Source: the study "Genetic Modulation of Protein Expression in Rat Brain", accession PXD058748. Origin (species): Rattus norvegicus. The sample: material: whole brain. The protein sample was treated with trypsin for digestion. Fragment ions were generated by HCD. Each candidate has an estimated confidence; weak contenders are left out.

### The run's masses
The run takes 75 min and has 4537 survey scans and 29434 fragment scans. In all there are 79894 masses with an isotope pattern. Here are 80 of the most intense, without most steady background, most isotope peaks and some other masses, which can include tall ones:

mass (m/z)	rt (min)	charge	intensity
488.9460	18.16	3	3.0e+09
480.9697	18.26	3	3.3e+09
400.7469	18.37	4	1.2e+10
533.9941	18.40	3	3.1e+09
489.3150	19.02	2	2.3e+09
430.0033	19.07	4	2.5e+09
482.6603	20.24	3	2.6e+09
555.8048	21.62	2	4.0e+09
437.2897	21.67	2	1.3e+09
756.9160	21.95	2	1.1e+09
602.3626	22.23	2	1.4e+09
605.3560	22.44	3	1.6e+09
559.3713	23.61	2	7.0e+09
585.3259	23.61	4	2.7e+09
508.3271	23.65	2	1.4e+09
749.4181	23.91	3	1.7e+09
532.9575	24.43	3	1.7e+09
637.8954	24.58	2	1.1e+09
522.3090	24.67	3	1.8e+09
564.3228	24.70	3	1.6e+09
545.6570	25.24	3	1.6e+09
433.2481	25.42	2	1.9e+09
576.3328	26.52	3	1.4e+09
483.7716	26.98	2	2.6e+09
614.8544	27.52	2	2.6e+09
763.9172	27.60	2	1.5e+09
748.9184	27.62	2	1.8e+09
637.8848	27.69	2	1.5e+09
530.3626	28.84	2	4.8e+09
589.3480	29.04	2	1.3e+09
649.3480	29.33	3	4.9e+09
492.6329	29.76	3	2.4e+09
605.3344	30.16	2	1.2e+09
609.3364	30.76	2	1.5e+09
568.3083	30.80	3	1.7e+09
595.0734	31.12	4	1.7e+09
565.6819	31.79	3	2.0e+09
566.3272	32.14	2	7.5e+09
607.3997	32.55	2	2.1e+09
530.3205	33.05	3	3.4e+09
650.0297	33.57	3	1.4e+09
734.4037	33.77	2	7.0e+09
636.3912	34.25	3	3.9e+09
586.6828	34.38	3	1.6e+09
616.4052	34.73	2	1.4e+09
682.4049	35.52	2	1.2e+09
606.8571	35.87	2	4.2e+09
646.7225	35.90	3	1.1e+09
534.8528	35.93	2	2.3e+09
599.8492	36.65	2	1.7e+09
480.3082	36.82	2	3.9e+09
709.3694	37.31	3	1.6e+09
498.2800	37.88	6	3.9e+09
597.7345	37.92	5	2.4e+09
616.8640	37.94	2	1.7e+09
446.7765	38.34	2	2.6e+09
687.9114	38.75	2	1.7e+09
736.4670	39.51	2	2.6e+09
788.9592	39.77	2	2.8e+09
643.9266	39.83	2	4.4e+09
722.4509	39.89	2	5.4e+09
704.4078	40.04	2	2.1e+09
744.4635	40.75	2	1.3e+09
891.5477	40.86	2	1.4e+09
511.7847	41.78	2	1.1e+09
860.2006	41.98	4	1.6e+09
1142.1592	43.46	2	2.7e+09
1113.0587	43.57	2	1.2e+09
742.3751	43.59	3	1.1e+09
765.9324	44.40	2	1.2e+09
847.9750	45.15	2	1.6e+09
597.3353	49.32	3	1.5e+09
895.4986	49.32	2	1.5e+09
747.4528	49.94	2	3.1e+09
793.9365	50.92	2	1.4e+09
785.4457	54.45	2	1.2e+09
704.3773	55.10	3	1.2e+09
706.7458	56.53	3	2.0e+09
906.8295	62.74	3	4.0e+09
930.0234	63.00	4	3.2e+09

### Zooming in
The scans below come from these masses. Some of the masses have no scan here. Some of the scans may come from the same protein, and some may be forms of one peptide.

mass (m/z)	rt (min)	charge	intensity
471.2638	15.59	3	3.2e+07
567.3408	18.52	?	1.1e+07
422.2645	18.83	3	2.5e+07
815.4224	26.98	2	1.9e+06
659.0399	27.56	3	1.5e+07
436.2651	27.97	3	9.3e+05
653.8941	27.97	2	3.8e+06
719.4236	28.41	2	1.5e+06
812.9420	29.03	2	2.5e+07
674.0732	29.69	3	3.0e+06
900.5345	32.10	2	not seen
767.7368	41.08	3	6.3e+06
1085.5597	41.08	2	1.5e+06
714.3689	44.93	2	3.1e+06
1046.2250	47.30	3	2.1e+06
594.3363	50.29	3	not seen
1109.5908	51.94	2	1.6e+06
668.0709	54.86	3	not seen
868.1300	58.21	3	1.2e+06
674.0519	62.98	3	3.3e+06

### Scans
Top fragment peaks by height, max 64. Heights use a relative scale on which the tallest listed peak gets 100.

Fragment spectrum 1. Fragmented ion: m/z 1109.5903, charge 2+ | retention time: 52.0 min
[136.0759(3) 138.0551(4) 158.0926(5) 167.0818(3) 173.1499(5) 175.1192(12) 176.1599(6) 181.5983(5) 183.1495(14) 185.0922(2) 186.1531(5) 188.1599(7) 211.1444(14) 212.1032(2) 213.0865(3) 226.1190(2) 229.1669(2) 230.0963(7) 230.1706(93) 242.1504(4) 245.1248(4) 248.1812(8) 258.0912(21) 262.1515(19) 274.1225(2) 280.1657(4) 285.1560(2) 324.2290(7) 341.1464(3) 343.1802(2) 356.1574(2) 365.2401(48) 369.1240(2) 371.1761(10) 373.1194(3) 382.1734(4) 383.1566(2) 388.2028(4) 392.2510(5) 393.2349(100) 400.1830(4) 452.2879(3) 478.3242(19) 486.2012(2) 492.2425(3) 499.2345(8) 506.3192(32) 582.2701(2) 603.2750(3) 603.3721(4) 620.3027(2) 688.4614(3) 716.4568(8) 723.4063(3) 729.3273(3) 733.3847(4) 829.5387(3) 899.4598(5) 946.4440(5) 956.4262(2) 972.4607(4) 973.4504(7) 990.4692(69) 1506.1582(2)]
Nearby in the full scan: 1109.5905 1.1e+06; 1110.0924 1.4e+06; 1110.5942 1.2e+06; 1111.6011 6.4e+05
Matches:
* [+229.1629]-YIPLIQGVDPC[+57.0215]LQTESR, 99%
From: Disco-interacting protein 2 homolog A (Dip2a, F1LZ43)
Matched peaks:
[136.0759(3)[immonium Y] 138.0551(4)[none] 158.0926(5)[y1-17] 167.0818(3)[none] 173.1499(5)[none] 175.1192(12)[y1] 176.1599(6)[none] 181.5983(5)[none] 183.1495(14)[internal IP-28] 185.0922(2)[internal DP-28] 186.1531(5)[none] 188.1599(7)[none] 211.1444(14)[internal IP] 212.1032(2)[none] 213.0865(3)[internal DP] 226.1190(2)[none] 229.1669(2)[none] 230.0963(7)[internal PC[+57.0215]-28] 230.1706(93)[whole tag] 242.1504(4)[internal IQ] 245.1248(4)[y2-17] 248.1812(8)[none] 258.0912(21)[internal PC[+57.0215]] 262.1515(19)[y2] 274.1225(2)[internal C[+57.0215]L] 280.1657(4)[none] 285.1560(2)[internal QGV] 324.2290(7)[internal IPL] 341.1464(3)[none] 343.1802(2)[none] 356.1574(2)[none] 365.2401(48)[a1] 369.1240(2)[none] 371.1761(10)[internal PC[+57.0215]L] 373.1194(3)[internal DPC[+57.0215]] 382.1734(4)[none] 383.1566(2)[none] 388.2028(4)[none] 392.2510(5)[none] 393.2349(100)[b1] 400.1830(4)[internal QGVD] 452.2879(3)[internal PLIQ] 478.3242(19)[a2] 486.2012(2)[internal DPC[+57.0215]L] 492.2425(3)[y4] 499.2345(8)[internal PC[+57.0215]LQ] 506.3192(32)[b2] 582.2701(2)[none] 603.2750(3)[y5-17] 603.3721(4)[b3] 620.3027(2)[y5] 688.4614(3)[a4] 716.4568(8)[b4] 723.4063(3)[none] 729.3273(3)[internal PC[+57.0215]LQTE] 733.3847(4)[y6] 829.5387(3)[b5] 899.4598(5)[none] 946.4440(5)[none] 956.4262(2)[none] 972.4607(4)[y8-18] 973.4504(7)[y8-17] 990.4692(69)[y8] 1506.1582(2)[none]]

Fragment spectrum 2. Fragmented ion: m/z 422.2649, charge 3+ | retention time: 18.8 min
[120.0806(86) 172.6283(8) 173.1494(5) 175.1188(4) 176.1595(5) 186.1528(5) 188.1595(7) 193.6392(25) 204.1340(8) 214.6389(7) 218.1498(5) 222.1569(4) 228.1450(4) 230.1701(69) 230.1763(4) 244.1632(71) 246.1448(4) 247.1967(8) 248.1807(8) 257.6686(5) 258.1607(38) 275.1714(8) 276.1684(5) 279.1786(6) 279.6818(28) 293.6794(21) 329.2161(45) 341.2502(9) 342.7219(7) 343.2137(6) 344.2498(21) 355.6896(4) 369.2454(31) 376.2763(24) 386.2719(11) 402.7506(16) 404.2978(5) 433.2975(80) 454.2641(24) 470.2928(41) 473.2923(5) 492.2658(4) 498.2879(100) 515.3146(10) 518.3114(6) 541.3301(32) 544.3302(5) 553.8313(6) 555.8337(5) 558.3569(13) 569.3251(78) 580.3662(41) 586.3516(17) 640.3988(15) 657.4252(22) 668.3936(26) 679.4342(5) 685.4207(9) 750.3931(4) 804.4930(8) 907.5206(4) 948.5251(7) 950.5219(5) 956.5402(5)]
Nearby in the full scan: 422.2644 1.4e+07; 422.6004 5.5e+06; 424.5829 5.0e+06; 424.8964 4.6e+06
Matches:
* [+229.1629]-REAVFGK[+229.1629], 99%
From: Plasma membrane calcium-transporting ATPase 1 (Atp2b1, P11505)
Matched peaks:
[120.0806(86)[immonium F] 172.6283(8)[none] 173.1494(5)[none] 175.1188(4)[none] 176.1595(5)[none] 186.1528(5)[none] 188.1595(7)[none] 193.6392(25)[b1(2+)] 204.1340(8)[none] 214.6389(7)[none] 218.1498(5)[none] 222.1569(4)[none] 228.1450(4)[none] 230.1701(69)[whole tag] 230.1763(4)[none] 244.1632(71)[none] 246.1448(4)[none] 247.1967(8)[none] 248.1807(8)[none] 257.6686(5)[none] 258.1607(38)[b2(2+)] 275.1714(8)[none] 276.1684(5)[none] 279.1786(6)[none] 279.6818(28)[none] 293.6794(21)[b3(2+)] 329.2161(45)[none] 341.2502(9)[none] 342.7219(7)[none] 343.2137(6)[b4(2+)] 344.2498(21)[none] 355.6896(4)[none] 369.2454(31)[none] 376.2763(24)[y1] 386.2719(11)[b1] 402.7506(16)[none] 404.2978(5)[none] 433.2975(80)[y2] 454.2641(24)[none] 470.2928(41)[none] 473.2923(5)[none] 492.2658(4)[none] 498.2879(100)[b2-17] 515.3146(10)[b2] 518.3114(6)[none] 541.3301(32)[none] 544.3302(5)[none] 553.8313(6)[none] 555.8337(5)[none] 558.3569(13)[a3] 569.3251(78)[b3-17] 580.3662(41)[y3] 586.3516(17)[b3] 640.3988(15)[none] 657.4252(22)[a4] 668.3936(26)[b4-17] 679.4342(5)[y4] 685.4207(9)[b4] 750.3931(4)[none] 804.4930(8)[none] 907.5206(4)[none] 948.5251(7)[none] 950.5219(5)[none] 956.5402(5)[none]]

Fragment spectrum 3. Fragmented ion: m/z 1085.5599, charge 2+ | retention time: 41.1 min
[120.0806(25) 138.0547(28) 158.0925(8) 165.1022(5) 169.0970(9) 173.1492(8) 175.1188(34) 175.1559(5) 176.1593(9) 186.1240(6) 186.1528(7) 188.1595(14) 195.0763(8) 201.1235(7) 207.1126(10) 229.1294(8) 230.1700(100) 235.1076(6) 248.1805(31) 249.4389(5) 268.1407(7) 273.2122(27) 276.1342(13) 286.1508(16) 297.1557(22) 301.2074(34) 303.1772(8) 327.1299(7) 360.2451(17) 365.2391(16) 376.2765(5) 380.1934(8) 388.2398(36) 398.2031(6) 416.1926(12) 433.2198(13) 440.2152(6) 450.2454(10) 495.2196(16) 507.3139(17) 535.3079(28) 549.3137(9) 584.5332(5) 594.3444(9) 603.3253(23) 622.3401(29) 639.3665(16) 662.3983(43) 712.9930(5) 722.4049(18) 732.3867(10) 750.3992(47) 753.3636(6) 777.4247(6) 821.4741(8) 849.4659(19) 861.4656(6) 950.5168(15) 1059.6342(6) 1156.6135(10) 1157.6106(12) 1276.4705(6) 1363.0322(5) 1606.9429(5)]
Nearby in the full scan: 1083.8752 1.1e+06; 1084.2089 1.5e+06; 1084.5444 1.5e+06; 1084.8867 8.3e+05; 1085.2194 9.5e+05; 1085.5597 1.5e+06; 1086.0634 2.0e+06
Matches:
* [+229.1629]-ASFSQVTPAQM[+15.9949]DLVFQR, 99%
From: Kynurenine/alpha-aminoadipate aminotransferase, mitochondrial (Aadat, Q64602)
Matched peaks:
[120.0806(25)[immonium F] 138.0547(28)[none] 158.0925(8)[y1-17] 165.1022(5)[none] 169.0970(9)[internal PA] 173.1492(8)[none] 175.1188(34)[y1] 175.1559(5)[none] 176.1593(9)[none] 186.1240(6)[none] 186.1528(7)[none] 188.1595(14)[none] 195.0763(8)[none] 201.1235(7)[internal VT] 207.1126(10)[internal SF-28] 229.1294(8)[none] 230.1700(100)[whole tag] 235.1076(6)[internal SF] 248.1805(31)[none] 249.4389(5)[none] 268.1407(7)[none] 273.2122(27)[a1] 276.1342(13)[internal FQ] 286.1508(16)[y2-17] 297.1557(22)[internal PAQ] 301.2074(34)[b1] 303.1772(8)[y2] 327.1299(7)[none] 360.2451(17)[a2] 365.2391(16)[none] 376.2765(5)[none] 380.1934(8)[none] 388.2398(36)[b2] 398.2031(6)[internal TPAQ] 416.1926(12)[none] 433.2198(13)[y3-17] 440.2152(6)[none] 450.2454(10)[y3] 495.2196(16)[none] 507.3139(17)[a3] 535.3079(28)[b3] 549.3137(9)[y4] 584.5332(5)[none] 594.3444(9)[a4] 603.3253(23)[none] 622.3401(29)[b4] 639.3665(16)[none] 662.3983(43)[y5] 712.9930(5)[none] 722.4049(18)[a5] 732.3867(10)[b5-18] 750.3992(47)[b5] 753.3636(6)[none] 777.4247(6)[y6] 821.4741(8)[a6] 849.4659(19)[b6] 861.4656(6)[none] 950.5168(15)[b7] 1059.6342(6)[none] 1156.6135(10)[y10-64] 1157.6106(12)[y10-64 isotope] 1276.4705(6)[none] 1363.0322(5)[none] 1606.9429(5)[none]]

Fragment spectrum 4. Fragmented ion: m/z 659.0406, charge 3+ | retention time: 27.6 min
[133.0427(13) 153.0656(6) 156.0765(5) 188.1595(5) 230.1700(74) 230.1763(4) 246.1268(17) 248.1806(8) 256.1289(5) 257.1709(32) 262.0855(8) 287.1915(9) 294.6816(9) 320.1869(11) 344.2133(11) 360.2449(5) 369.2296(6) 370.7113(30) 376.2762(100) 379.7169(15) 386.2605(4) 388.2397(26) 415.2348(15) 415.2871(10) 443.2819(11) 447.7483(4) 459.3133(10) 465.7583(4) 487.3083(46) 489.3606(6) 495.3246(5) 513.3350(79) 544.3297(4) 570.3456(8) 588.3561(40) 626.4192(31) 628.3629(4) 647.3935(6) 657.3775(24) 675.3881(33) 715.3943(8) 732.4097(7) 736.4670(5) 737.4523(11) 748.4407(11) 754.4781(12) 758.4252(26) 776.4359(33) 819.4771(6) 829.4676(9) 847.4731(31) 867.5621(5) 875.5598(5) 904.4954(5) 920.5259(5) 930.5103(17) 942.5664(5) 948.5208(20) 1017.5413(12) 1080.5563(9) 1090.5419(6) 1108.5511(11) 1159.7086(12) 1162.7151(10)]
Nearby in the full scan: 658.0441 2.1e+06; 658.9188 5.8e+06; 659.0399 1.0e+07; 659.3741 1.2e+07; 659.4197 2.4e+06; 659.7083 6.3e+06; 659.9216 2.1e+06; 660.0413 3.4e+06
Matches:
* [+229.1629]-GTVTSTATC[+57.0215]IQLHK[+229.1629], 99%
From: Disco-interacting protein 2 homolog A (Dip2a, F1LZ43)
Matched peaks:
[133.0427(13)[immonium C(cam)] 153.0656(6)[none] 156.0765(5)[none] 188.1595(5)[none] 230.1700(74)[whole tag] 230.1763(4)[none] 246.1268(17)[none] 248.1806(8)[none] 256.1289(5)[none] 257.1709(32)[y2(2+)] 262.0855(8)[internal TC[+57.0215]] 287.1915(9)[b1] 294.6816(9)[none] 320.1869(11)[none] 344.2133(11)[none] 360.2449(5)[a2] 369.2296(6)[y4-17(2+)] 370.7113(30)[none] 376.2762(100)[y1] 379.7169(15)[none] 386.2605(4)[none] 388.2397(26)[b2] 415.2348(15)[none] 415.2871(10)[none] 443.2819(11)[none] 447.7483(4)[none] 459.3133(10)[a3] 465.7583(4)[none] 487.3083(46)[b3] 489.3606(6)[none] 495.3246(5)[y2-18] 513.3350(79)[y2] 544.3297(4)[none] 570.3456(8)[b4-18] 588.3561(40)[b4] 626.4192(31)[y3] 628.3629(4)[none] 647.3935(6)[a5] 657.3775(24)[b5-18] 675.3881(33)[b5] 715.3943(8)[none] 732.4097(7)[none] 736.4670(5)[y4-18] 737.4523(11)[y4-17] 748.4407(11)[a6] 754.4781(12)[y4] 758.4252(26)[b6-18] 776.4359(33)[b6] 819.4771(6)[a7] 829.4676(9)[b7-18] 847.4731(31)[b7] 867.5621(5)[y5] 875.5598(5)[none] 904.4954(5)[none] 920.5259(5)[a8] 930.5103(17)[b8-18] 942.5664(5)[none] 948.5208(20)[b8] 1017.5413(12)[none] 1080.5563(9)[a9] 1090.5419(6)[b9-18] 1108.5511(11)[b9] 1159.7086(12)[none] 1162.7151(10)[none]]

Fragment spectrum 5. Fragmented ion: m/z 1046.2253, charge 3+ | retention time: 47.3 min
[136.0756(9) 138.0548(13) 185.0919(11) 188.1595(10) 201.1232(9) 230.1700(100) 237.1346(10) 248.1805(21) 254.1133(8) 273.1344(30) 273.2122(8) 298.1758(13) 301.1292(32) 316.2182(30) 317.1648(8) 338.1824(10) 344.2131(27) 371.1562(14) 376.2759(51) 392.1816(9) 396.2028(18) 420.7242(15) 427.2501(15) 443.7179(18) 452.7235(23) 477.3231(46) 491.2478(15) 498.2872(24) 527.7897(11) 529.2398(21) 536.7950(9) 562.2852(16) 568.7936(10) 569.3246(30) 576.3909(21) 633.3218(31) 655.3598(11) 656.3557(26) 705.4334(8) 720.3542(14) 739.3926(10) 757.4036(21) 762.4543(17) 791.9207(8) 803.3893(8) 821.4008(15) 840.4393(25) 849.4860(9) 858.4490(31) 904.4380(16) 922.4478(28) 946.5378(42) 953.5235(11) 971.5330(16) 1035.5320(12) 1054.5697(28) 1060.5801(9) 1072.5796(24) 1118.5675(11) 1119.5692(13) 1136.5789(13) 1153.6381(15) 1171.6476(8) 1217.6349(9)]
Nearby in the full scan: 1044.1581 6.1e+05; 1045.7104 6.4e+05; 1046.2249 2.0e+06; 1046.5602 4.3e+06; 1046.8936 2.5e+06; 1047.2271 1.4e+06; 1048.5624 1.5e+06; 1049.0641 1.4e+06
Matches:
* [+229.1629]-NM[+15.9949]AASTTITVHYLDLSLNPSGEVTK[+229.1629], 99%
From: CD166 antigen (Alcam, O35112)
Matched peaks:
[136.0756(9)[immonium Y] 138.0548(13)[none] 185.0919(11)[none] 188.1595(10)[none] 201.1232(9)[none] 230.1700(100)[whole tag] 237.1346(10)[none] 248.1805(21)[none] 254.1133(8)[none] 273.1344(30)[none] 273.2122(8)[none] 298.1758(13)[none] 301.1292(32)[none] 316.2182(30)[a1] 317.1648(8)[none] 338.1824(10)[internal TVH] 344.2131(27)[b1] 371.1562(14)[internal PSGE] 376.2759(51)[y1] 392.1816(9)[internal YLD] 396.2028(18)[none] 420.7242(15)[none] 427.2501(15)[b2-64] 443.7179(18)[none] 452.7235(23)[none] 477.3231(46)[y2] 491.2478(15)[b2] 498.2872(24)[b3-64] 527.7897(11)[none] 529.2398(21)[internal HYLD] 536.7950(9)[none] 562.2852(16)[b3] 568.7936(10)[none] 569.3246(30)[b4-64] 576.3909(21)[y3] 633.3218(31)[b4] 655.3598(11)[none] 656.3557(26)[b5-64] 705.4334(8)[y4] 720.3542(14)[b5] 739.3926(10)[none] 757.4036(21)[b6-64] 762.4543(17)[y5] 791.9207(8)[none] 803.3893(8)[b6-18] 821.4008(15)[b6] 840.4393(25)[none] 849.4860(9)[y6] 858.4490(31)[b7-64] 904.4380(16)[b7-18] 922.4478(28)[b7] 946.5378(42)[y7] 953.5235(11)[none] 971.5330(16)[b8-64] 1035.5320(12)[b8] 1054.5697(28)[none] 1060.5801(9)[y8] 1072.5796(24)[b9-64] 1118.5675(11)[b9-18] 1119.5692(13)[b9-18 isotope] 1136.5789(13)[b9] 1153.6381(15)[none] 1171.6476(8)[b10-64] 1217.6349(9)[b10-18]]

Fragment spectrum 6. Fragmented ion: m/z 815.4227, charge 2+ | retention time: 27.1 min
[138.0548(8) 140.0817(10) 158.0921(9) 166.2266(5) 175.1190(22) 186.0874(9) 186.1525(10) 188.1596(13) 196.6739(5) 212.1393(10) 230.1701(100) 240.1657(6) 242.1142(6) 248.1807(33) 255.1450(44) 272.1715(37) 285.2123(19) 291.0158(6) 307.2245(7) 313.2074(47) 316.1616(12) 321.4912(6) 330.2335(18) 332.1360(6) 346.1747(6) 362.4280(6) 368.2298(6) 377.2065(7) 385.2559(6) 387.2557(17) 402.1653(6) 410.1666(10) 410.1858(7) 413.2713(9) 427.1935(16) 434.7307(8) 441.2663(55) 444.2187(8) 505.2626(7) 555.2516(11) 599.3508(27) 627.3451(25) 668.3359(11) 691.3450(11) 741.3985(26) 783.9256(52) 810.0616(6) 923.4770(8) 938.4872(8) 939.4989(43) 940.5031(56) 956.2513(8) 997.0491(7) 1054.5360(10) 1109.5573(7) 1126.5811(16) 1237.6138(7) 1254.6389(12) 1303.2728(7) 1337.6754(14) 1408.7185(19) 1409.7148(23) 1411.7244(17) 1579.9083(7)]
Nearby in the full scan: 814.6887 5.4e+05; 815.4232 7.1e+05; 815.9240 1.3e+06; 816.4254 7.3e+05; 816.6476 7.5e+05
Matches:
* [+229.1629]-M[+15.9949]QWPGSGQQLPR, 80%
* another sequence or form, 20%
From: Metabotropic glutamate receptor 4 (Grm4, P31423), if the peptide is right
Matched peaks:
[138.0548(8)[none] 140.0817(10)[none] 158.0921(9)[y1-17] 166.2266(5)[none] 175.1190(22)[y1] 186.0874(9)[none] 186.1525(10)[none] 188.1596(13)[none] 196.6739(5)[none] 212.1393(10)[none] 230.1701(100)[whole tag] 240.1657(6)[none] 242.1142(6)[none] 248.1807(33)[none] 255.1450(44)[y2-17] 272.1715(37)[y2] 285.2123(19)[none] 291.0158(6)[none] 307.2245(7)[none] 313.2074(47)[none] 316.1616(12)[none] 321.4912(6)[none] 330.2335(18)[none] 332.1360(6)[none] 346.1747(6)[none] 362.4280(6)[none] 368.2298(6)[y3-17] 377.2065(7)[b1] 385.2559(6)[y3] 387.2557(17)[none] 402.1653(6)[none] 410.1666(10)[none] 410.1858(7)[none] 413.2713(9)[none] 427.1935(16)[none] 434.7307(8)[none] 441.2663(55)[b2-64] 444.2187(8)[none] 505.2626(7)[b2] 555.2516(11)[none] 599.3508(27)[none] 627.3451(25)[b3-64] 668.3359(11)[none] 691.3450(11)[b3] 741.3985(26)[none] 783.9256(52)[none] 810.0616(6)[none] 923.4770(8)[none] 938.4872(8)[none] 939.4989(43)[y9] 940.5031(56)[none] 956.2513(8)[none] 997.0491(7)[none] 1054.5360(10)[none] 1109.5573(7)[none] 1126.5811(16)[none] 1237.6138(7)[none] 1254.6389(12)[none] 1303.2728(7)[none] 1337.6754(14)[none] 1408.7185(19)[none] 1409.7148(23)[none] 1411.7244(17)[none] 1579.9083(7)[none]]

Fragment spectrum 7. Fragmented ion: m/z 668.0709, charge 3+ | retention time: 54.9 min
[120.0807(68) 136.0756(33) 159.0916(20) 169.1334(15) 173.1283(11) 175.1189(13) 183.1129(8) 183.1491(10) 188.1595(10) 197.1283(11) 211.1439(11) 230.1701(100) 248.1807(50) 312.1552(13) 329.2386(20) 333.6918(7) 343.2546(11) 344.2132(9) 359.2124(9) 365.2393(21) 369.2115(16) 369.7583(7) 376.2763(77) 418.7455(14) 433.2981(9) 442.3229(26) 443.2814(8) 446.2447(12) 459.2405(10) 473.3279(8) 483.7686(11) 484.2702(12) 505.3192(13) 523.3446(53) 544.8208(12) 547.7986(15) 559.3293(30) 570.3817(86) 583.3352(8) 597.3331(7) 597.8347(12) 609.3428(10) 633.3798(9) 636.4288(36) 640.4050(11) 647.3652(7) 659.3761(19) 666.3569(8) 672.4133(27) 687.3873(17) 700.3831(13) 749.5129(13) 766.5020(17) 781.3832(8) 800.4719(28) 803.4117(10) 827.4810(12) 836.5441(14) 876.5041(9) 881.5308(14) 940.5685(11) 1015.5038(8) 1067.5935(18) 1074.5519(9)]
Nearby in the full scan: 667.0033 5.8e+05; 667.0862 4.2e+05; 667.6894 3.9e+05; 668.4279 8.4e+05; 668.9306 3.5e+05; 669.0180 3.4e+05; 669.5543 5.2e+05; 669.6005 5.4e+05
Matches:
* [+229.1629]-VLQPVDGEVSILFK[+229.1629], 99%
From: CD166 antigen (Alcam, O35112)
Matched peaks:
[120.0807(68)[immonium F] 136.0756(33)[none] 159.0916(20)[none] 169.1334(15)[none] 173.1283(11)[none] 175.1189(13)[none] 183.1129(8)[none] 183.1491(10)[none] 188.1595(10)[none] 197.1283(11)[none] 211.1439(11)[none] 230.1701(100)[whole tag] 248.1807(50)[none] 312.1552(13)[internal PVD] 329.2386(20)[b1] 333.6918(7)[none] 343.2546(11)[none] 344.2132(9)[none] 359.2124(9)[none] 365.2393(21)[none] 369.2115(16)[none] 369.7583(7)[none] 376.2763(77)[y1] 418.7455(14)[none] 433.2981(9)[none] 442.3229(26)[b2] 443.2814(8)[none] 446.2447(12)[none] 459.2405(10)[none] 473.3279(8)[none] 483.7686(11)[none] 484.2702(12)[none] 505.3192(13)[none] 523.3446(53)[y2] 544.8208(12)[none] 547.7986(15)[none] 559.3293(30)[none] 570.3817(86)[b3] 583.3352(8)[none] 597.3331(7)[none] 597.8347(12)[none] 609.3428(10)[none] 633.3798(9)[none] 636.4288(36)[y3] 640.4050(11)[none] 647.3652(7)[none] 659.3761(19)[none] 666.3569(8)[none] 672.4133(27)[none] 687.3873(17)[none] 700.3831(13)[none] 749.5129(13)[y4] 766.5020(17)[b5] 781.3832(8)[none] 800.4719(28)[none] 803.4117(10)[none] 827.4810(12)[none] 836.5441(14)[y5] 876.5041(9)[none] 881.5308(14)[b6] 940.5685(11)[none] 1015.5038(8)[none] 1067.5935(18)[b8] 1074.5519(9)[none]]

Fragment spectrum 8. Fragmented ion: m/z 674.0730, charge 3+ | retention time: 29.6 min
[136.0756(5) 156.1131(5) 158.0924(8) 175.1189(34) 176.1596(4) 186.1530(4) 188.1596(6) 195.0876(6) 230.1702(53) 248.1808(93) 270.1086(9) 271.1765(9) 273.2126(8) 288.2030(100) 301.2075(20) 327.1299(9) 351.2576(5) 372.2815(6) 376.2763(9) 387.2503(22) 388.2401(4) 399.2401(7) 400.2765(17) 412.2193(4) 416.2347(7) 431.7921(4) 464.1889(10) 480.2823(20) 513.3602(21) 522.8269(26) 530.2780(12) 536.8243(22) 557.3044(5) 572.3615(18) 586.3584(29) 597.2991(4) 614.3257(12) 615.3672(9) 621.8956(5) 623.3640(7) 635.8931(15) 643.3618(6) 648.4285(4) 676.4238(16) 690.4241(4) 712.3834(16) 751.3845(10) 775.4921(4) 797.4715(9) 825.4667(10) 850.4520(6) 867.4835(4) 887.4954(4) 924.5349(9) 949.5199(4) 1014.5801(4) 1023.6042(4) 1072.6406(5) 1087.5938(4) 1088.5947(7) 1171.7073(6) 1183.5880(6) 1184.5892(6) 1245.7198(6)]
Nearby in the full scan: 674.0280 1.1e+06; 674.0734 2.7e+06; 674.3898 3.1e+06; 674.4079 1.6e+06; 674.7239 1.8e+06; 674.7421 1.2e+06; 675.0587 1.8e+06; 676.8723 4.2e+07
Matches:
* [+229.1629]-AVLYVPGNDEK[+229.1629]K[+229.1629], 85%
* another sequence or form, 15%
From: Citramalyl-CoA lyase, mitochondrial (Clybl, Q5I0K3)
Matched peaks:
[136.0756(5)[immonium Y] 156.1131(5)[none] 158.0924(8)[none] 175.1189(34)[none] 176.1596(4)[none] 186.1530(4)[none] 188.1596(6)[none] 195.0876(6)[none] 230.1702(53)[whole tag] 248.1808(93)[none] 270.1086(9)[none] 271.1765(9)[none] 273.2126(8)[a1] 288.2030(100)[none] 301.2075(20)[b1] 327.1299(9)[none] 351.2576(5)[none] 372.2815(6)[a2] 376.2763(9)[y1] 387.2503(22)[none] 388.2401(4)[none] 399.2401(7)[none] 400.2765(17)[b2] 412.2193(4)[none] 416.2347(7)[none] 431.7921(4)[y3(2+)] 464.1889(10)[none] 480.2823(20)[none] 513.3602(21)[b3] 522.8269(26)[none] 530.2780(12)[none] 536.8243(22)[none] 557.3044(5)[none] 572.3615(18)[none] 586.3584(29)[none] 597.2991(4)[none] 614.3257(12)[none] 615.3672(9)[none] 621.8956(5)[none] 623.3640(7)[y7(2+)] 635.8931(15)[none] 643.3618(6)[none] 648.4285(4)[a4] 676.4238(16)[b4] 690.4241(4)[none] 712.3834(16)[none] 751.3845(10)[none] 775.4921(4)[b5] 797.4715(9)[none] 825.4667(10)[none] 850.4520(6)[none] 867.4835(4)[none] 887.4954(4)[none] 924.5349(9)[none] 949.5199(4)[none] 1014.5801(4)[none] 1023.6042(4)[none] 1072.6406(5)[none] 1087.5938(4)[none] 1088.5947(7)[none] 1171.7073(6)[none] 1183.5880(6)[none] 1184.5892(6)[none] 1245.7198(6)[y7]]

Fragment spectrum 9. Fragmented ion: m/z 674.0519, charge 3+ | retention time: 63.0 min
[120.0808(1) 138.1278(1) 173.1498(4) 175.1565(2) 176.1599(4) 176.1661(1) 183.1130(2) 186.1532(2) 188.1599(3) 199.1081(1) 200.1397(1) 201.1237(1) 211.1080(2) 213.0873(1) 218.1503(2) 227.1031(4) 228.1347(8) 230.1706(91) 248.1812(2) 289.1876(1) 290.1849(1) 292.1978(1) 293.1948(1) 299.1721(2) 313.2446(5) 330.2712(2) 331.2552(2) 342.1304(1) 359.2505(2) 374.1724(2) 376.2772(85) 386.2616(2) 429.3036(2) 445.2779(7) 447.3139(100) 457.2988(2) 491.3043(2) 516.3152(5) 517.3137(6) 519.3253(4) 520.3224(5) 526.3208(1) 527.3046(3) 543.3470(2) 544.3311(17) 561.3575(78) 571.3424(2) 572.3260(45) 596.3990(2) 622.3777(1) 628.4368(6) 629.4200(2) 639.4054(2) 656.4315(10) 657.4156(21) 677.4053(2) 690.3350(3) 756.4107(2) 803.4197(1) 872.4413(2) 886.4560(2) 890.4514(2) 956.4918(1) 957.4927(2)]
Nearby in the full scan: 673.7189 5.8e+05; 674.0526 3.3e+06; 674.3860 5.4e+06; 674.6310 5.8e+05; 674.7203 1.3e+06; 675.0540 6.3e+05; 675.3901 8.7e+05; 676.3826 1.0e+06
Matches:
* [+229.1629]-DVMDLSLNLLSVDK[+229.1629], 90%
From: Protein 4.2 (Epb42, A6HPL9)
Matched peaks:
[120.0808(1)[none] 138.1278(1)[none] 173.1498(4)[none] 175.1565(2)[none] 176.1599(4)[none] 176.1661(1)[none] 183.1130(2)[none] 186.1532(2)[none] 188.1599(3)[none] 199.1081(1)[none] 200.1397(1)[none] 201.1237(1)[none] 211.1080(2)[none] 213.0873(1)[none] 218.1503(2)[none] 227.1031(4)[none] 228.1347(8)[none] 230.1706(91)[whole tag] 248.1812(2)[none] 289.1876(1)[none] 290.1849(1)[none] 292.1978(1)[none] 293.1948(1)[none] 299.1721(2)[none] 313.2446(5)[none] 330.2712(2)[none] 331.2552(2)[none] 342.1304(1)[none] 359.2505(2)[y1-17] 374.1724(2)[none] 376.2772(85)[y1] 386.2616(2)[none] 429.3036(2)[none] 445.2779(7)[none] 447.3139(100)[none] 457.2988(2)[none] 491.3043(2)[y2] 516.3152(5)[none] 517.3137(6)[none] 519.3253(4)[none] 520.3224(5)[none] 526.3208(1)[none] 527.3046(3)[none] 543.3470(2)[none] 544.3311(17)[none] 561.3575(78)[none] 571.3424(2)[none] 572.3260(45)[none] 596.3990(2)[none] 622.3777(1)[none] 628.4368(6)[none] 629.4200(2)[none] 639.4054(2)[none] 656.4315(10)[none] 657.4156(21)[none] 677.4053(2)[y4] 690.3350(3)[b4] 756.4107(2)[none] 803.4197(1)[b5] 872.4413(2)[b6-18] 886.4560(2)[none] 890.4514(2)[b6] 956.4918(1)[none] 957.4927(2)[none]]

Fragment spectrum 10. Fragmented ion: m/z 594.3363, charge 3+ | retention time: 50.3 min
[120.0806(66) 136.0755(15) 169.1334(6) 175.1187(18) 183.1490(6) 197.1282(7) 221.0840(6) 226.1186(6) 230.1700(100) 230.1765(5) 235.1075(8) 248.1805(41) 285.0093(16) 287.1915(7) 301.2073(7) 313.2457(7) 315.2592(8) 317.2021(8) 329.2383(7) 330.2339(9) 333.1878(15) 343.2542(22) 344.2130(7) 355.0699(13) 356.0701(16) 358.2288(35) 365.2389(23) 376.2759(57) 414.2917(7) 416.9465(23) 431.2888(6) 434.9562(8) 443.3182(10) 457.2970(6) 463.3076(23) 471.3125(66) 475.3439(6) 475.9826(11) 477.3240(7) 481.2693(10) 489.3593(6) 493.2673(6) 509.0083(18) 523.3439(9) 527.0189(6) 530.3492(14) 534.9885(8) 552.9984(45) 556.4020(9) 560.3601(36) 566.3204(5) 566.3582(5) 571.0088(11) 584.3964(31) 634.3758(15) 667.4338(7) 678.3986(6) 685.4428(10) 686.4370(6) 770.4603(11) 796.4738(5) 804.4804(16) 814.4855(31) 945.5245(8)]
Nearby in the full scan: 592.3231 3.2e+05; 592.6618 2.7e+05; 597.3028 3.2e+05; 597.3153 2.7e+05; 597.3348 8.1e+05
Matches:
* [+229.1629]-ALGITEMFEPSK[+229.1629], 99%
From: Glia-derived nexin (Serpine2, P07092)
Matched peaks:
[120.0806(66)[immonium F] 136.0755(15)[none] 169.1334(6)[none] 175.1187(18)[none] 183.1490(6)[none] 197.1282(7)[none] 221.0840(6)[none] 226.1186(6)[none] 230.1700(100)[whole tag] 230.1765(5)[none] 235.1075(8)[none] 248.1805(41)[none] 285.0093(16)[none] 287.1915(7)[none] 301.2073(7)[b1] 313.2457(7)[none] 315.2592(8)[none] 317.2021(8)[none] 329.2383(7)[none] 330.2339(9)[none] 333.1878(15)[none] 343.2542(22)[none] 344.2130(7)[none] 355.0699(13)[none] 356.0701(16)[none] 358.2288(35)[none] 365.2389(23)[none] 376.2759(57)[y1] 414.2917(7)[b2] 416.9465(23)[none] 431.2888(6)[none] 434.9562(8)[none] 443.3182(10)[a3] 457.2970(6)[none] 463.3076(23)[y2] 471.3125(66)[b3] 475.3439(6)[none] 475.9826(11)[none] 477.3240(7)[none] 481.2693(10)[none] 489.3593(6)[none] 493.2673(6)[none] 509.0083(18)[none] 523.3439(9)[none] 527.0189(6)[none] 530.3492(14)[none] 534.9885(8)[none] 552.9984(45)[none] 556.4020(9)[a4] 560.3601(36)[y3] 566.3204(5)[none] 566.3582(5)[none] 571.0088(11)[none] 584.3964(31)[b4] 634.3758(15)[none] 667.4338(7)[b5-18] 678.3986(6)[none] 685.4428(10)[b5] 686.4370(6)[none] 770.4603(11)[none] 796.4738(5)[b6-18] 804.4804(16)[none] 814.4855(31)[b6] 945.5245(8)[b7]]

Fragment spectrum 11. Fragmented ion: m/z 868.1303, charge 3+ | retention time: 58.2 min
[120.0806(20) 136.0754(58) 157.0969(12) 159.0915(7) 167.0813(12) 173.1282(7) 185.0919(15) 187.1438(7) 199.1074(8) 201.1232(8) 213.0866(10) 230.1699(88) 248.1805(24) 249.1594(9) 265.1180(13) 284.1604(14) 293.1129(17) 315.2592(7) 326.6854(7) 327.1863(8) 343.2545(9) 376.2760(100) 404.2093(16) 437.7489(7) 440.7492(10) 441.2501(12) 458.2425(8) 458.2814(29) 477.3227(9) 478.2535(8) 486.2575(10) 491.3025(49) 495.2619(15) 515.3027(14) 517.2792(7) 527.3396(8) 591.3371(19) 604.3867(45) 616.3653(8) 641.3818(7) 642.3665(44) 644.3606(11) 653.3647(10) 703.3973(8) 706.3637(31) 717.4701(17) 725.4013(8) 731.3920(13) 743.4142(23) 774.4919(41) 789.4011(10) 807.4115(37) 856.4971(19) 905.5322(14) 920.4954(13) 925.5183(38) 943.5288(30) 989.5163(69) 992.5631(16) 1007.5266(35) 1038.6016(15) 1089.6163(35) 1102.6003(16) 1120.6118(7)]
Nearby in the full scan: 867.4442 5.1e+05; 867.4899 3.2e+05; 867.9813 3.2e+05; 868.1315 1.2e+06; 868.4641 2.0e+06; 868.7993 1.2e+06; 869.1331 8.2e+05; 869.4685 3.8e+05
Matches:
* [+229.1629]-M[+15.9949]TLDTLSIYETPSMGLLDK[+229.1629], 99%
From: Eukaryotic translation initiation factor 3 subunit B (Eif3b, Q4G061)
Matched peaks:
[120.0806(20)[none] 136.0754(58)[immonium Y] 157.0969(12)[internal PS-28] 159.0915(7)[none] 167.0813(12)[internal PS-18] 173.1282(7)[internal LS-28] 185.0919(15)[internal PS] 187.1438(7)[none] 199.1074(8)[internal TP] 201.1232(8)[internal LS] 213.0866(10)[none] 230.1699(88)[whole tag] 248.1805(24)[none] 249.1594(9)[none] 265.1180(13)[internal YE-28] 284.1604(14)[none] 293.1129(17)[internal YE] 315.2592(7)[none] 326.6854(7)[none] 327.1863(8)[none] 343.2545(9)[none] 376.2760(100)[y1] 404.2093(16)[none] 437.7489(7)[none] 440.7492(10)[none] 441.2501(12)[none] 458.2425(8)[none] 458.2814(29)[none] 477.3227(9)[none] 478.2535(8)[b2] 486.2575(10)[none] 491.3025(49)[y2] 495.2619(15)[none] 515.3027(14)[none] 517.2792(7)[none] 527.3396(8)[b3-64] 591.3371(19)[b3] 604.3867(45)[y3] 616.3653(8)[none] 641.3818(7)[none] 642.3665(44)[b4-64] 644.3606(11)[none] 653.3647(10)[none] 703.3973(8)[none] 706.3637(31)[b4] 717.4701(17)[y4] 725.4013(8)[none] 731.3920(13)[none] 743.4142(23)[b5-64] 774.4919(41)[y5] 789.4011(10)[b5-18] 807.4115(37)[b5] 856.4971(19)[b6-64] 905.5322(14)[y6] 920.4954(13)[b6] 925.5183(38)[none] 943.5288(30)[b7-64] 989.5163(69)[b7-18] 992.5631(16)[y7] 1007.5266(35)[b7] 1038.6016(15)[none] 1089.6163(35)[y8] 1102.6003(16)[b8-18] 1120.6118(7)[b8]]

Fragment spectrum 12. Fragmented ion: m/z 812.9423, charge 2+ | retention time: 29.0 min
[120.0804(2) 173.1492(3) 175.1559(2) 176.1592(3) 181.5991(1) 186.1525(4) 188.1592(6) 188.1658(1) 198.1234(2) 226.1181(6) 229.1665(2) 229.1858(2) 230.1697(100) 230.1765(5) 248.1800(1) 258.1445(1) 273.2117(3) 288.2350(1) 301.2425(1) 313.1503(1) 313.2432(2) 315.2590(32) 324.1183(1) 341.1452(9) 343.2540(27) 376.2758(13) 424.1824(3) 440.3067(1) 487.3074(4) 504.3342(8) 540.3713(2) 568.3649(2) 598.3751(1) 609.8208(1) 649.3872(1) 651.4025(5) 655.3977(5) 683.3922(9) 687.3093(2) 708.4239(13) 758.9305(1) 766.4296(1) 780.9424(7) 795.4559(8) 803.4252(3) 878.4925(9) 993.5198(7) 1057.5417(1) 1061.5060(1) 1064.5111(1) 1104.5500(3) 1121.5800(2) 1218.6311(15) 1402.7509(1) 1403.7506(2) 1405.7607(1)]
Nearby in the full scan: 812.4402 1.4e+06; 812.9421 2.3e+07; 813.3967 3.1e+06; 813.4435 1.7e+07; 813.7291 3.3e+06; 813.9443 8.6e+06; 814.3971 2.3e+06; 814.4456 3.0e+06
Matches:
* [+229.1629]-LPQDM[+15.9949]SGFQK[+229.1629], 99%
From: Complement component receptor 1-like protein (Cr1l, Q63135)
Matched peaks:
[120.0804(2)[immonium F] 173.1492(3)[none] 175.1559(2)[none] 176.1592(3)[none] 181.5991(1)[none] 186.1525(4)[none] 188.1592(6)[none] 188.1658(1)[none] 198.1234(2)[none] 226.1181(6)[none] 229.1665(2)[none] 229.1858(2)[none] 230.1697(100)[whole tag] 230.1765(5)[none] 248.1800(1)[none] 258.1445(1)[none] 273.2117(3)[none] 288.2350(1)[none] 301.2425(1)[none] 313.1503(1)[none] 313.2432(2)[none] 315.2590(32)[a1] 324.1183(1)[none] 341.1452(9)[internal PQD] 343.2540(27)[b1] 376.2758(13)[y1] 424.1824(3)[none] 440.3067(1)[b2] 487.3074(4)[y2-17] 504.3342(8)[y2] 540.3713(2)[a3] 568.3649(2)[b3] 598.3751(1)[none] 609.8208(1)[none] 649.3872(1)[none] 651.4025(5)[y3] 655.3977(5)[a4] 683.3922(9)[b4] 687.3093(2)[none] 708.4239(13)[y4] 758.9305(1)[none] 766.4296(1)[b5-64] 780.9424(7)[parent-64(2+)] 795.4559(8)[y5] 803.4252(3)[none] 878.4925(9)[y6-64] 993.5198(7)[y7-64] 1057.5417(1)[none] 1061.5060(1)[none] 1064.5111(1)[none] 1104.5500(3)[none] 1121.5800(2)[y8-64] 1218.6311(15)[y9-64] 1402.7509(1)[none] 1403.7506(2)[none] 1405.7607(1)[none]]

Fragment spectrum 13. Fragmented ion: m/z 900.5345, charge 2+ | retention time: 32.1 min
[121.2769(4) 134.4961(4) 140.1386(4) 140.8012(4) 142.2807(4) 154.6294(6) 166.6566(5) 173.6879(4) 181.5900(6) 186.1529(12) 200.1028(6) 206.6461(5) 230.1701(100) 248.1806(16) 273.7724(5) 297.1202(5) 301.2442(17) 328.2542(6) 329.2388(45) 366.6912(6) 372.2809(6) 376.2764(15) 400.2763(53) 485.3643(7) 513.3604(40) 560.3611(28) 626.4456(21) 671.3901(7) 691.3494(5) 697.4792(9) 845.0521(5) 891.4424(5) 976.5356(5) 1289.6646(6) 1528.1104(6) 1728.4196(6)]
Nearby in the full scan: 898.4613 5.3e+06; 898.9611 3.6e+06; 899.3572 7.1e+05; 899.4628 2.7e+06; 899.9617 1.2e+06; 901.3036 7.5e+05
Matches:
* [+229.1629]-VALIAQTGEQPSK[+229.1629], 99%
From: Protein 4.2 (Epb42, A6HPL9)
Matched peaks:
[121.2769(4)[none] 134.4961(4)[none] 140.1386(4)[none] 140.8012(4)[none] 142.2807(4)[none] 154.6294(6)[none] 166.6566(5)[none] 173.6879(4)[none] 181.5900(6)[none] 186.1529(12)[none] 200.1028(6)[internal AQ] 206.6461(5)[none] 230.1701(100)[whole tag] 248.1806(16)[none] 273.7724(5)[none] 297.1202(5)[none] 301.2442(17)[a1] 328.2542(6)[none] 329.2388(45)[b1] 366.6912(6)[none] 372.2809(6)[a2] 376.2764(15)[y1] 400.2763(53)[b2] 485.3643(7)[a3] 513.3604(40)[b3] 560.3611(28)[y3] 626.4456(21)[b4] 671.3901(7)[y4-17] 691.3494(5)[none] 697.4792(9)[b5] 845.0521(5)[none] 891.4424(5)[none] 976.5356(5)[none] 1289.6646(6)[none] 1528.1104(6)[none] 1728.4196(6)[none]]

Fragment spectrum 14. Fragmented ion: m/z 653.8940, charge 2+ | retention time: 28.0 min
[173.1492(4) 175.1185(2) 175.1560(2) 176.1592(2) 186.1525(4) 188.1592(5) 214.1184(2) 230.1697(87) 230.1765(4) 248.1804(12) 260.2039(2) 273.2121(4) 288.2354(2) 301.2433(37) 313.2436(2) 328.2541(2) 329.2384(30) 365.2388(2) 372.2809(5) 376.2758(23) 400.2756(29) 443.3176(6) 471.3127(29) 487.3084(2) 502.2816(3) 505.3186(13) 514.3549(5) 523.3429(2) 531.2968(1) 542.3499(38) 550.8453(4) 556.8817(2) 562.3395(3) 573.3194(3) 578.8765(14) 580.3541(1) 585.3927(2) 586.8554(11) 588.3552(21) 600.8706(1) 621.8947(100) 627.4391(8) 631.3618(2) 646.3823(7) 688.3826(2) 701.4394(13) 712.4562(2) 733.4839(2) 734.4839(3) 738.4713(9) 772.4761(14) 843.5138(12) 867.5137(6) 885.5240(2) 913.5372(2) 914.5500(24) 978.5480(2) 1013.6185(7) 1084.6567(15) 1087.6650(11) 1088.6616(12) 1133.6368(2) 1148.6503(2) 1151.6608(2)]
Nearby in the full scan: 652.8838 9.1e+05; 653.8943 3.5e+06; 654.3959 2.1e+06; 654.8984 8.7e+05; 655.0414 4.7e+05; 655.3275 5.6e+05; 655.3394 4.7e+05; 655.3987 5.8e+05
Matches:
* [+229.1629]-VAAALM[+15.9949]EK[+229.1629], 99%
From: Disco-interacting protein 2 homolog A (Dip2a, F1LZ43)
Matched peaks:
[173.1492(4)[none] 175.1185(2)[none] 175.1560(2)[none] 176.1592(2)[none] 186.1525(4)[none] 188.1592(5)[none] 214.1184(2)[internal AAA] 230.1697(87)[whole tag] 230.1765(4)[none] 248.1804(12)[none] 260.2039(2)[none] 273.2121(4)[none] 288.2354(2)[none] 301.2433(37)[a1] 313.2436(2)[none] 328.2541(2)[none] 329.2384(30)[b1] 365.2388(2)[none] 372.2809(5)[a2] 376.2758(23)[y1] 400.2756(29)[b2] 443.3176(6)[a3] 471.3127(29)[b3] 487.3084(2)[y2-18] 502.2816(3)[none] 505.3186(13)[y2] 514.3549(5)[a4] 523.3429(2)[none] 531.2968(1)[none] 542.3499(38)[b4] 550.8453(4)[none] 556.8817(2)[none] 562.3395(3)[none] 573.3194(3)[none] 578.8765(14)[none] 580.3541(1)[none] 585.3927(2)[none] 586.8554(11)[none] 588.3552(21)[y3-64] 600.8706(1)[none] 621.8947(100)[parent-64(2+)] 627.4391(8)[none] 631.3618(2)[none] 646.3823(7)[none] 688.3826(2)[none] 701.4394(13)[y4-64] 712.4562(2)[none] 733.4839(2)[none] 734.4839(3)[none] 738.4713(9)[b6-64] 772.4761(14)[y5-64] 843.5138(12)[y6-64] 867.5137(6)[b7-64] 885.5240(2)[none] 913.5372(2)[none] 914.5500(24)[y7-64] 978.5480(2)[y7] 1013.6185(7)[none] 1084.6567(15)[none] 1087.6650(11)[none] 1088.6616(12)[none] 1133.6368(2)[none] 1148.6503(2)[none] 1151.6608(2)[none]]

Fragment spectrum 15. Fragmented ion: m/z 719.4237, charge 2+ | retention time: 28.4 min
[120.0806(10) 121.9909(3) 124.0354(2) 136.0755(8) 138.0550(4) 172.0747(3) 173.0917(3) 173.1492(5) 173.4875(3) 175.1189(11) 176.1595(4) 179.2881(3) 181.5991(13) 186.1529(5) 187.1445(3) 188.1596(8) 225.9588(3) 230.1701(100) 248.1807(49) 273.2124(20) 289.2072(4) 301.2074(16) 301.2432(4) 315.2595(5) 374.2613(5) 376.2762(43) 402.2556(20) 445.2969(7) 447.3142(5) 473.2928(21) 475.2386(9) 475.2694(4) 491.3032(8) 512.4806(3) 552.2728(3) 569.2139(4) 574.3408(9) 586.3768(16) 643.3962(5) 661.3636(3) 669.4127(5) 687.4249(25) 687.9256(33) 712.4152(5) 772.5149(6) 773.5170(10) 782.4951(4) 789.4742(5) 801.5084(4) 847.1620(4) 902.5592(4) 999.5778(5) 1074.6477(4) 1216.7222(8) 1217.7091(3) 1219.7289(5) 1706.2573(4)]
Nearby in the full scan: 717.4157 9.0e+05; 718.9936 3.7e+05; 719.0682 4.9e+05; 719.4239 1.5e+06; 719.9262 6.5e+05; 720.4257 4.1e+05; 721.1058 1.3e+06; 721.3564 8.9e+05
Matches:
* [+229.1629]-ATALTIM[+15.9949]DK[+229.1629], 99%
From: LDL receptor related protein 1B (Lrp1b, F1M443)
Matched peaks:
[120.0806(10)[none] 121.9909(3)[none] 124.0354(2)[none] 136.0755(8)[none] 138.0550(4)[none] 172.0747(3)[none] 173.0917(3)[none] 173.1492(5)[none] 173.4875(3)[none] 175.1189(11)[none] 176.1595(4)[none] 179.2881(3)[none] 181.5991(13)[none] 186.1529(5)[none] 187.1445(3)[none] 188.1596(8)[none] 225.9588(3)[none] 230.1701(100)[whole tag] 248.1807(49)[none] 273.2124(20)[a1] 289.2072(4)[none] 301.2074(16)[b1] 301.2432(4)[none] 315.2595(5)[none] 374.2613(5)[a2] 376.2762(43)[y1] 402.2556(20)[b2] 445.2969(7)[a3] 447.3142(5)[none] 473.2928(21)[b3] 475.2386(9)[none] 475.2694(4)[none] 491.3032(8)[y2] 512.4806(3)[none] 552.2728(3)[none] 569.2139(4)[none] 574.3408(9)[y3-64] 586.3768(16)[b4] 643.3962(5)[none] 661.3636(3)[none] 669.4127(5)[b5-18] 687.4249(25)[b5] 687.9256(33)[none] 712.4152(5)[none] 772.5149(6)[none] 773.5170(10)[none] 782.4951(4)[b6-18] 789.4742(5)[none] 801.5084(4)[none] 847.1620(4)[none] 902.5592(4)[none] 999.5778(5)[none] 1074.6477(4)[none] 1216.7222(8)[none] 1217.7091(3)[none] 1219.7289(5)[none] 1706.2573(4)[none]]

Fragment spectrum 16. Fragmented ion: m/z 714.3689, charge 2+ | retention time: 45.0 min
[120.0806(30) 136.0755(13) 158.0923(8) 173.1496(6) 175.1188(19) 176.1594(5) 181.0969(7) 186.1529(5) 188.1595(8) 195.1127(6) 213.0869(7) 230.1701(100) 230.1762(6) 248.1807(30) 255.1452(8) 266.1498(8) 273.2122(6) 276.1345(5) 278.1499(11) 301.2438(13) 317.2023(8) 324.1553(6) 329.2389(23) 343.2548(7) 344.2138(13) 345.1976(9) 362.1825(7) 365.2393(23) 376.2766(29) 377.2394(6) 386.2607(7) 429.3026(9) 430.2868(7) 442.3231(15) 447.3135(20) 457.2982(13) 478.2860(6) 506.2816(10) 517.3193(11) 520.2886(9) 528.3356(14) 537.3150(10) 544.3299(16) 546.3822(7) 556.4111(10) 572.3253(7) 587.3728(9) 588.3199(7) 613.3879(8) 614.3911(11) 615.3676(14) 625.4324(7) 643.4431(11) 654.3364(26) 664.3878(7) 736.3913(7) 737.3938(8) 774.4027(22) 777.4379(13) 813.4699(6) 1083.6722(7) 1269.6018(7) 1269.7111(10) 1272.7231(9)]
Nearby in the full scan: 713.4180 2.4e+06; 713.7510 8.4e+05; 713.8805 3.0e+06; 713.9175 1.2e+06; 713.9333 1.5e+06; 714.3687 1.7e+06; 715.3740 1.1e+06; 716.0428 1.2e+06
Matches:
* [+229.1629]-NLAMDFQFGR, 99%
From: Osmosensitive cation channel TMEM63C (Tmem63c, D3ZNF5)
Matched peaks:
[120.0806(30)[immonium F] 136.0755(13)[none] 158.0923(8)[y1-17] 173.1496(6)[none] 175.1188(19)[y1] 176.1594(5)[none] 181.0969(7)[none] 186.1529(5)[none] 188.1595(8)[none] 195.1127(6)[none] 213.0869(7)[none] 230.1701(100)[whole tag] 230.1762(6)[none] 248.1807(30)[none] 255.1452(8)[none] 266.1498(8)[none] 273.2122(6)[none] 276.1345(5)[none] 278.1499(11)[none] 301.2438(13)[none] 317.2023(8)[none] 324.1553(6)[none] 329.2389(23)[none] 343.2548(7)[none] 344.2138(13)[b1] 345.1976(9)[none] 362.1825(7)[y3-17] 365.2393(23)[none] 376.2766(29)[none] 377.2394(6)[none] 386.2607(7)[none] 429.3026(9)[a2] 430.2868(7)[none] 442.3231(15)[none] 447.3135(20)[none] 457.2982(13)[b2] 478.2860(6)[none] 506.2816(10)[none] 517.3193(11)[none] 520.2886(9)[none] 528.3356(14)[b3] 537.3150(10)[none] 544.3299(16)[none] 546.3822(7)[none] 556.4111(10)[none] 572.3253(7)[none] 587.3728(9)[none] 588.3199(7)[none] 613.3879(8)[none] 614.3911(11)[none] 615.3676(14)[none] 625.4324(7)[none] 643.4431(11)[none] 654.3364(26)[y5] 664.3878(7)[none] 736.3913(7)[none] 737.3938(8)[none] 774.4027(22)[b5] 777.4379(13)[none] 813.4699(6)[none] 1083.6722(7)[none] 1269.6018(7)[none] 1269.7111(10)[none] 1272.7231(9)[none]]

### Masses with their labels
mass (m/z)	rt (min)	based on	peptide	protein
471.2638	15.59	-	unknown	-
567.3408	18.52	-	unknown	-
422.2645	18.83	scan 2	[+229.1629]-REAVFGK[+229.1629]	Atp2b1
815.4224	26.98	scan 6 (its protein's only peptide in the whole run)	[+229.1629]-M[+15.9949]QWPGSGQQLPR (uncertain)	Grm4, if the peptide is right (rests on one peptide)
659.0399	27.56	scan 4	[+229.1629]-GTVTSTATC[+57.0215]IQLHK[+229.1629]	Dip2a
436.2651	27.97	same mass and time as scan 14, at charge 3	[+229.1629]-VAAALM[+15.9949]EK[+229.1629]	Dip2a
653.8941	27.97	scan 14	[+229.1629]-VAAALM[+15.9949]EK[+229.1629]	Dip2a
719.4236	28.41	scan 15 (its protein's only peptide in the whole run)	[+229.1629]-ATALTIM[+15.9949]DK[+229.1629]	Lrp1b (rests on one peptide)
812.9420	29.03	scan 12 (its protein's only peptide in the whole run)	[+229.1629]-LPQDM[+15.9949]SGFQK[+229.1629]	Cr1l (rests on one peptide)
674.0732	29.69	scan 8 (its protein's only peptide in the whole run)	[+229.1629]-AVLYVPGNDEK[+229.1629]K[+229.1629]	Clybl (rests on one peptide)
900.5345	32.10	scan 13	[+229.1629]-VALIAQTGEQPSK[+229.1629]	Epb42
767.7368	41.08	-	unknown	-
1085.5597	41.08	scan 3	[+229.1629]-ASFSQVTPAQM[+15.9949]DLVFQR	Aadat
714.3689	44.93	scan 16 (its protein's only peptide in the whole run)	[+229.1629]-NLAMDFQFGR	Tmem63c (rests on one peptide)
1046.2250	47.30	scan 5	[+229.1629]-NM[+15.9949]AASTTITVHYLDLSLNPSGEVTK[+229.1629]	Alcam
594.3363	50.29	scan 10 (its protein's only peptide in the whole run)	[+229.1629]-ALGITEMFEPSK[+229.1629]	Serpine2 (rests on one peptide)
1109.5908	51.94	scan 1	[+229.1629]-YIPLIQGVDPC[+57.0215]LQTESR	Dip2a
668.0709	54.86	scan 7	[+229.1629]-VLQPVDGEVSILFK[+229.1629]	Alcam
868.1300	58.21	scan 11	[+229.1629]-M[+15.9949]TLDTLSIYETPSMGLLDK[+229.1629]	Eif3b
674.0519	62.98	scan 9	[+229.1629]-DVMDLSLNLLSVDK[+229.1629]	Epb42

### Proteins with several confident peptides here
- Scans 1, 4 and 14: 3 peptides of Disco-interacting protein 2 homolog A (Dip2a, F1LZ43). These scans cover residues 49-65, 1001-1014 and 1019-1026 of its 1571 residues.
- Scans 5 and 7: 2 peptides of CD166 antigen (Alcam, O35112). These scans cover residues 176-189 and 320-344 of its 583 residues.
- Scans 9 and 13: 2 peptides of Protein 4.2 (Epb42, A6HPL9). These scans cover residues 59-71 and 187-200 of its 689 residues.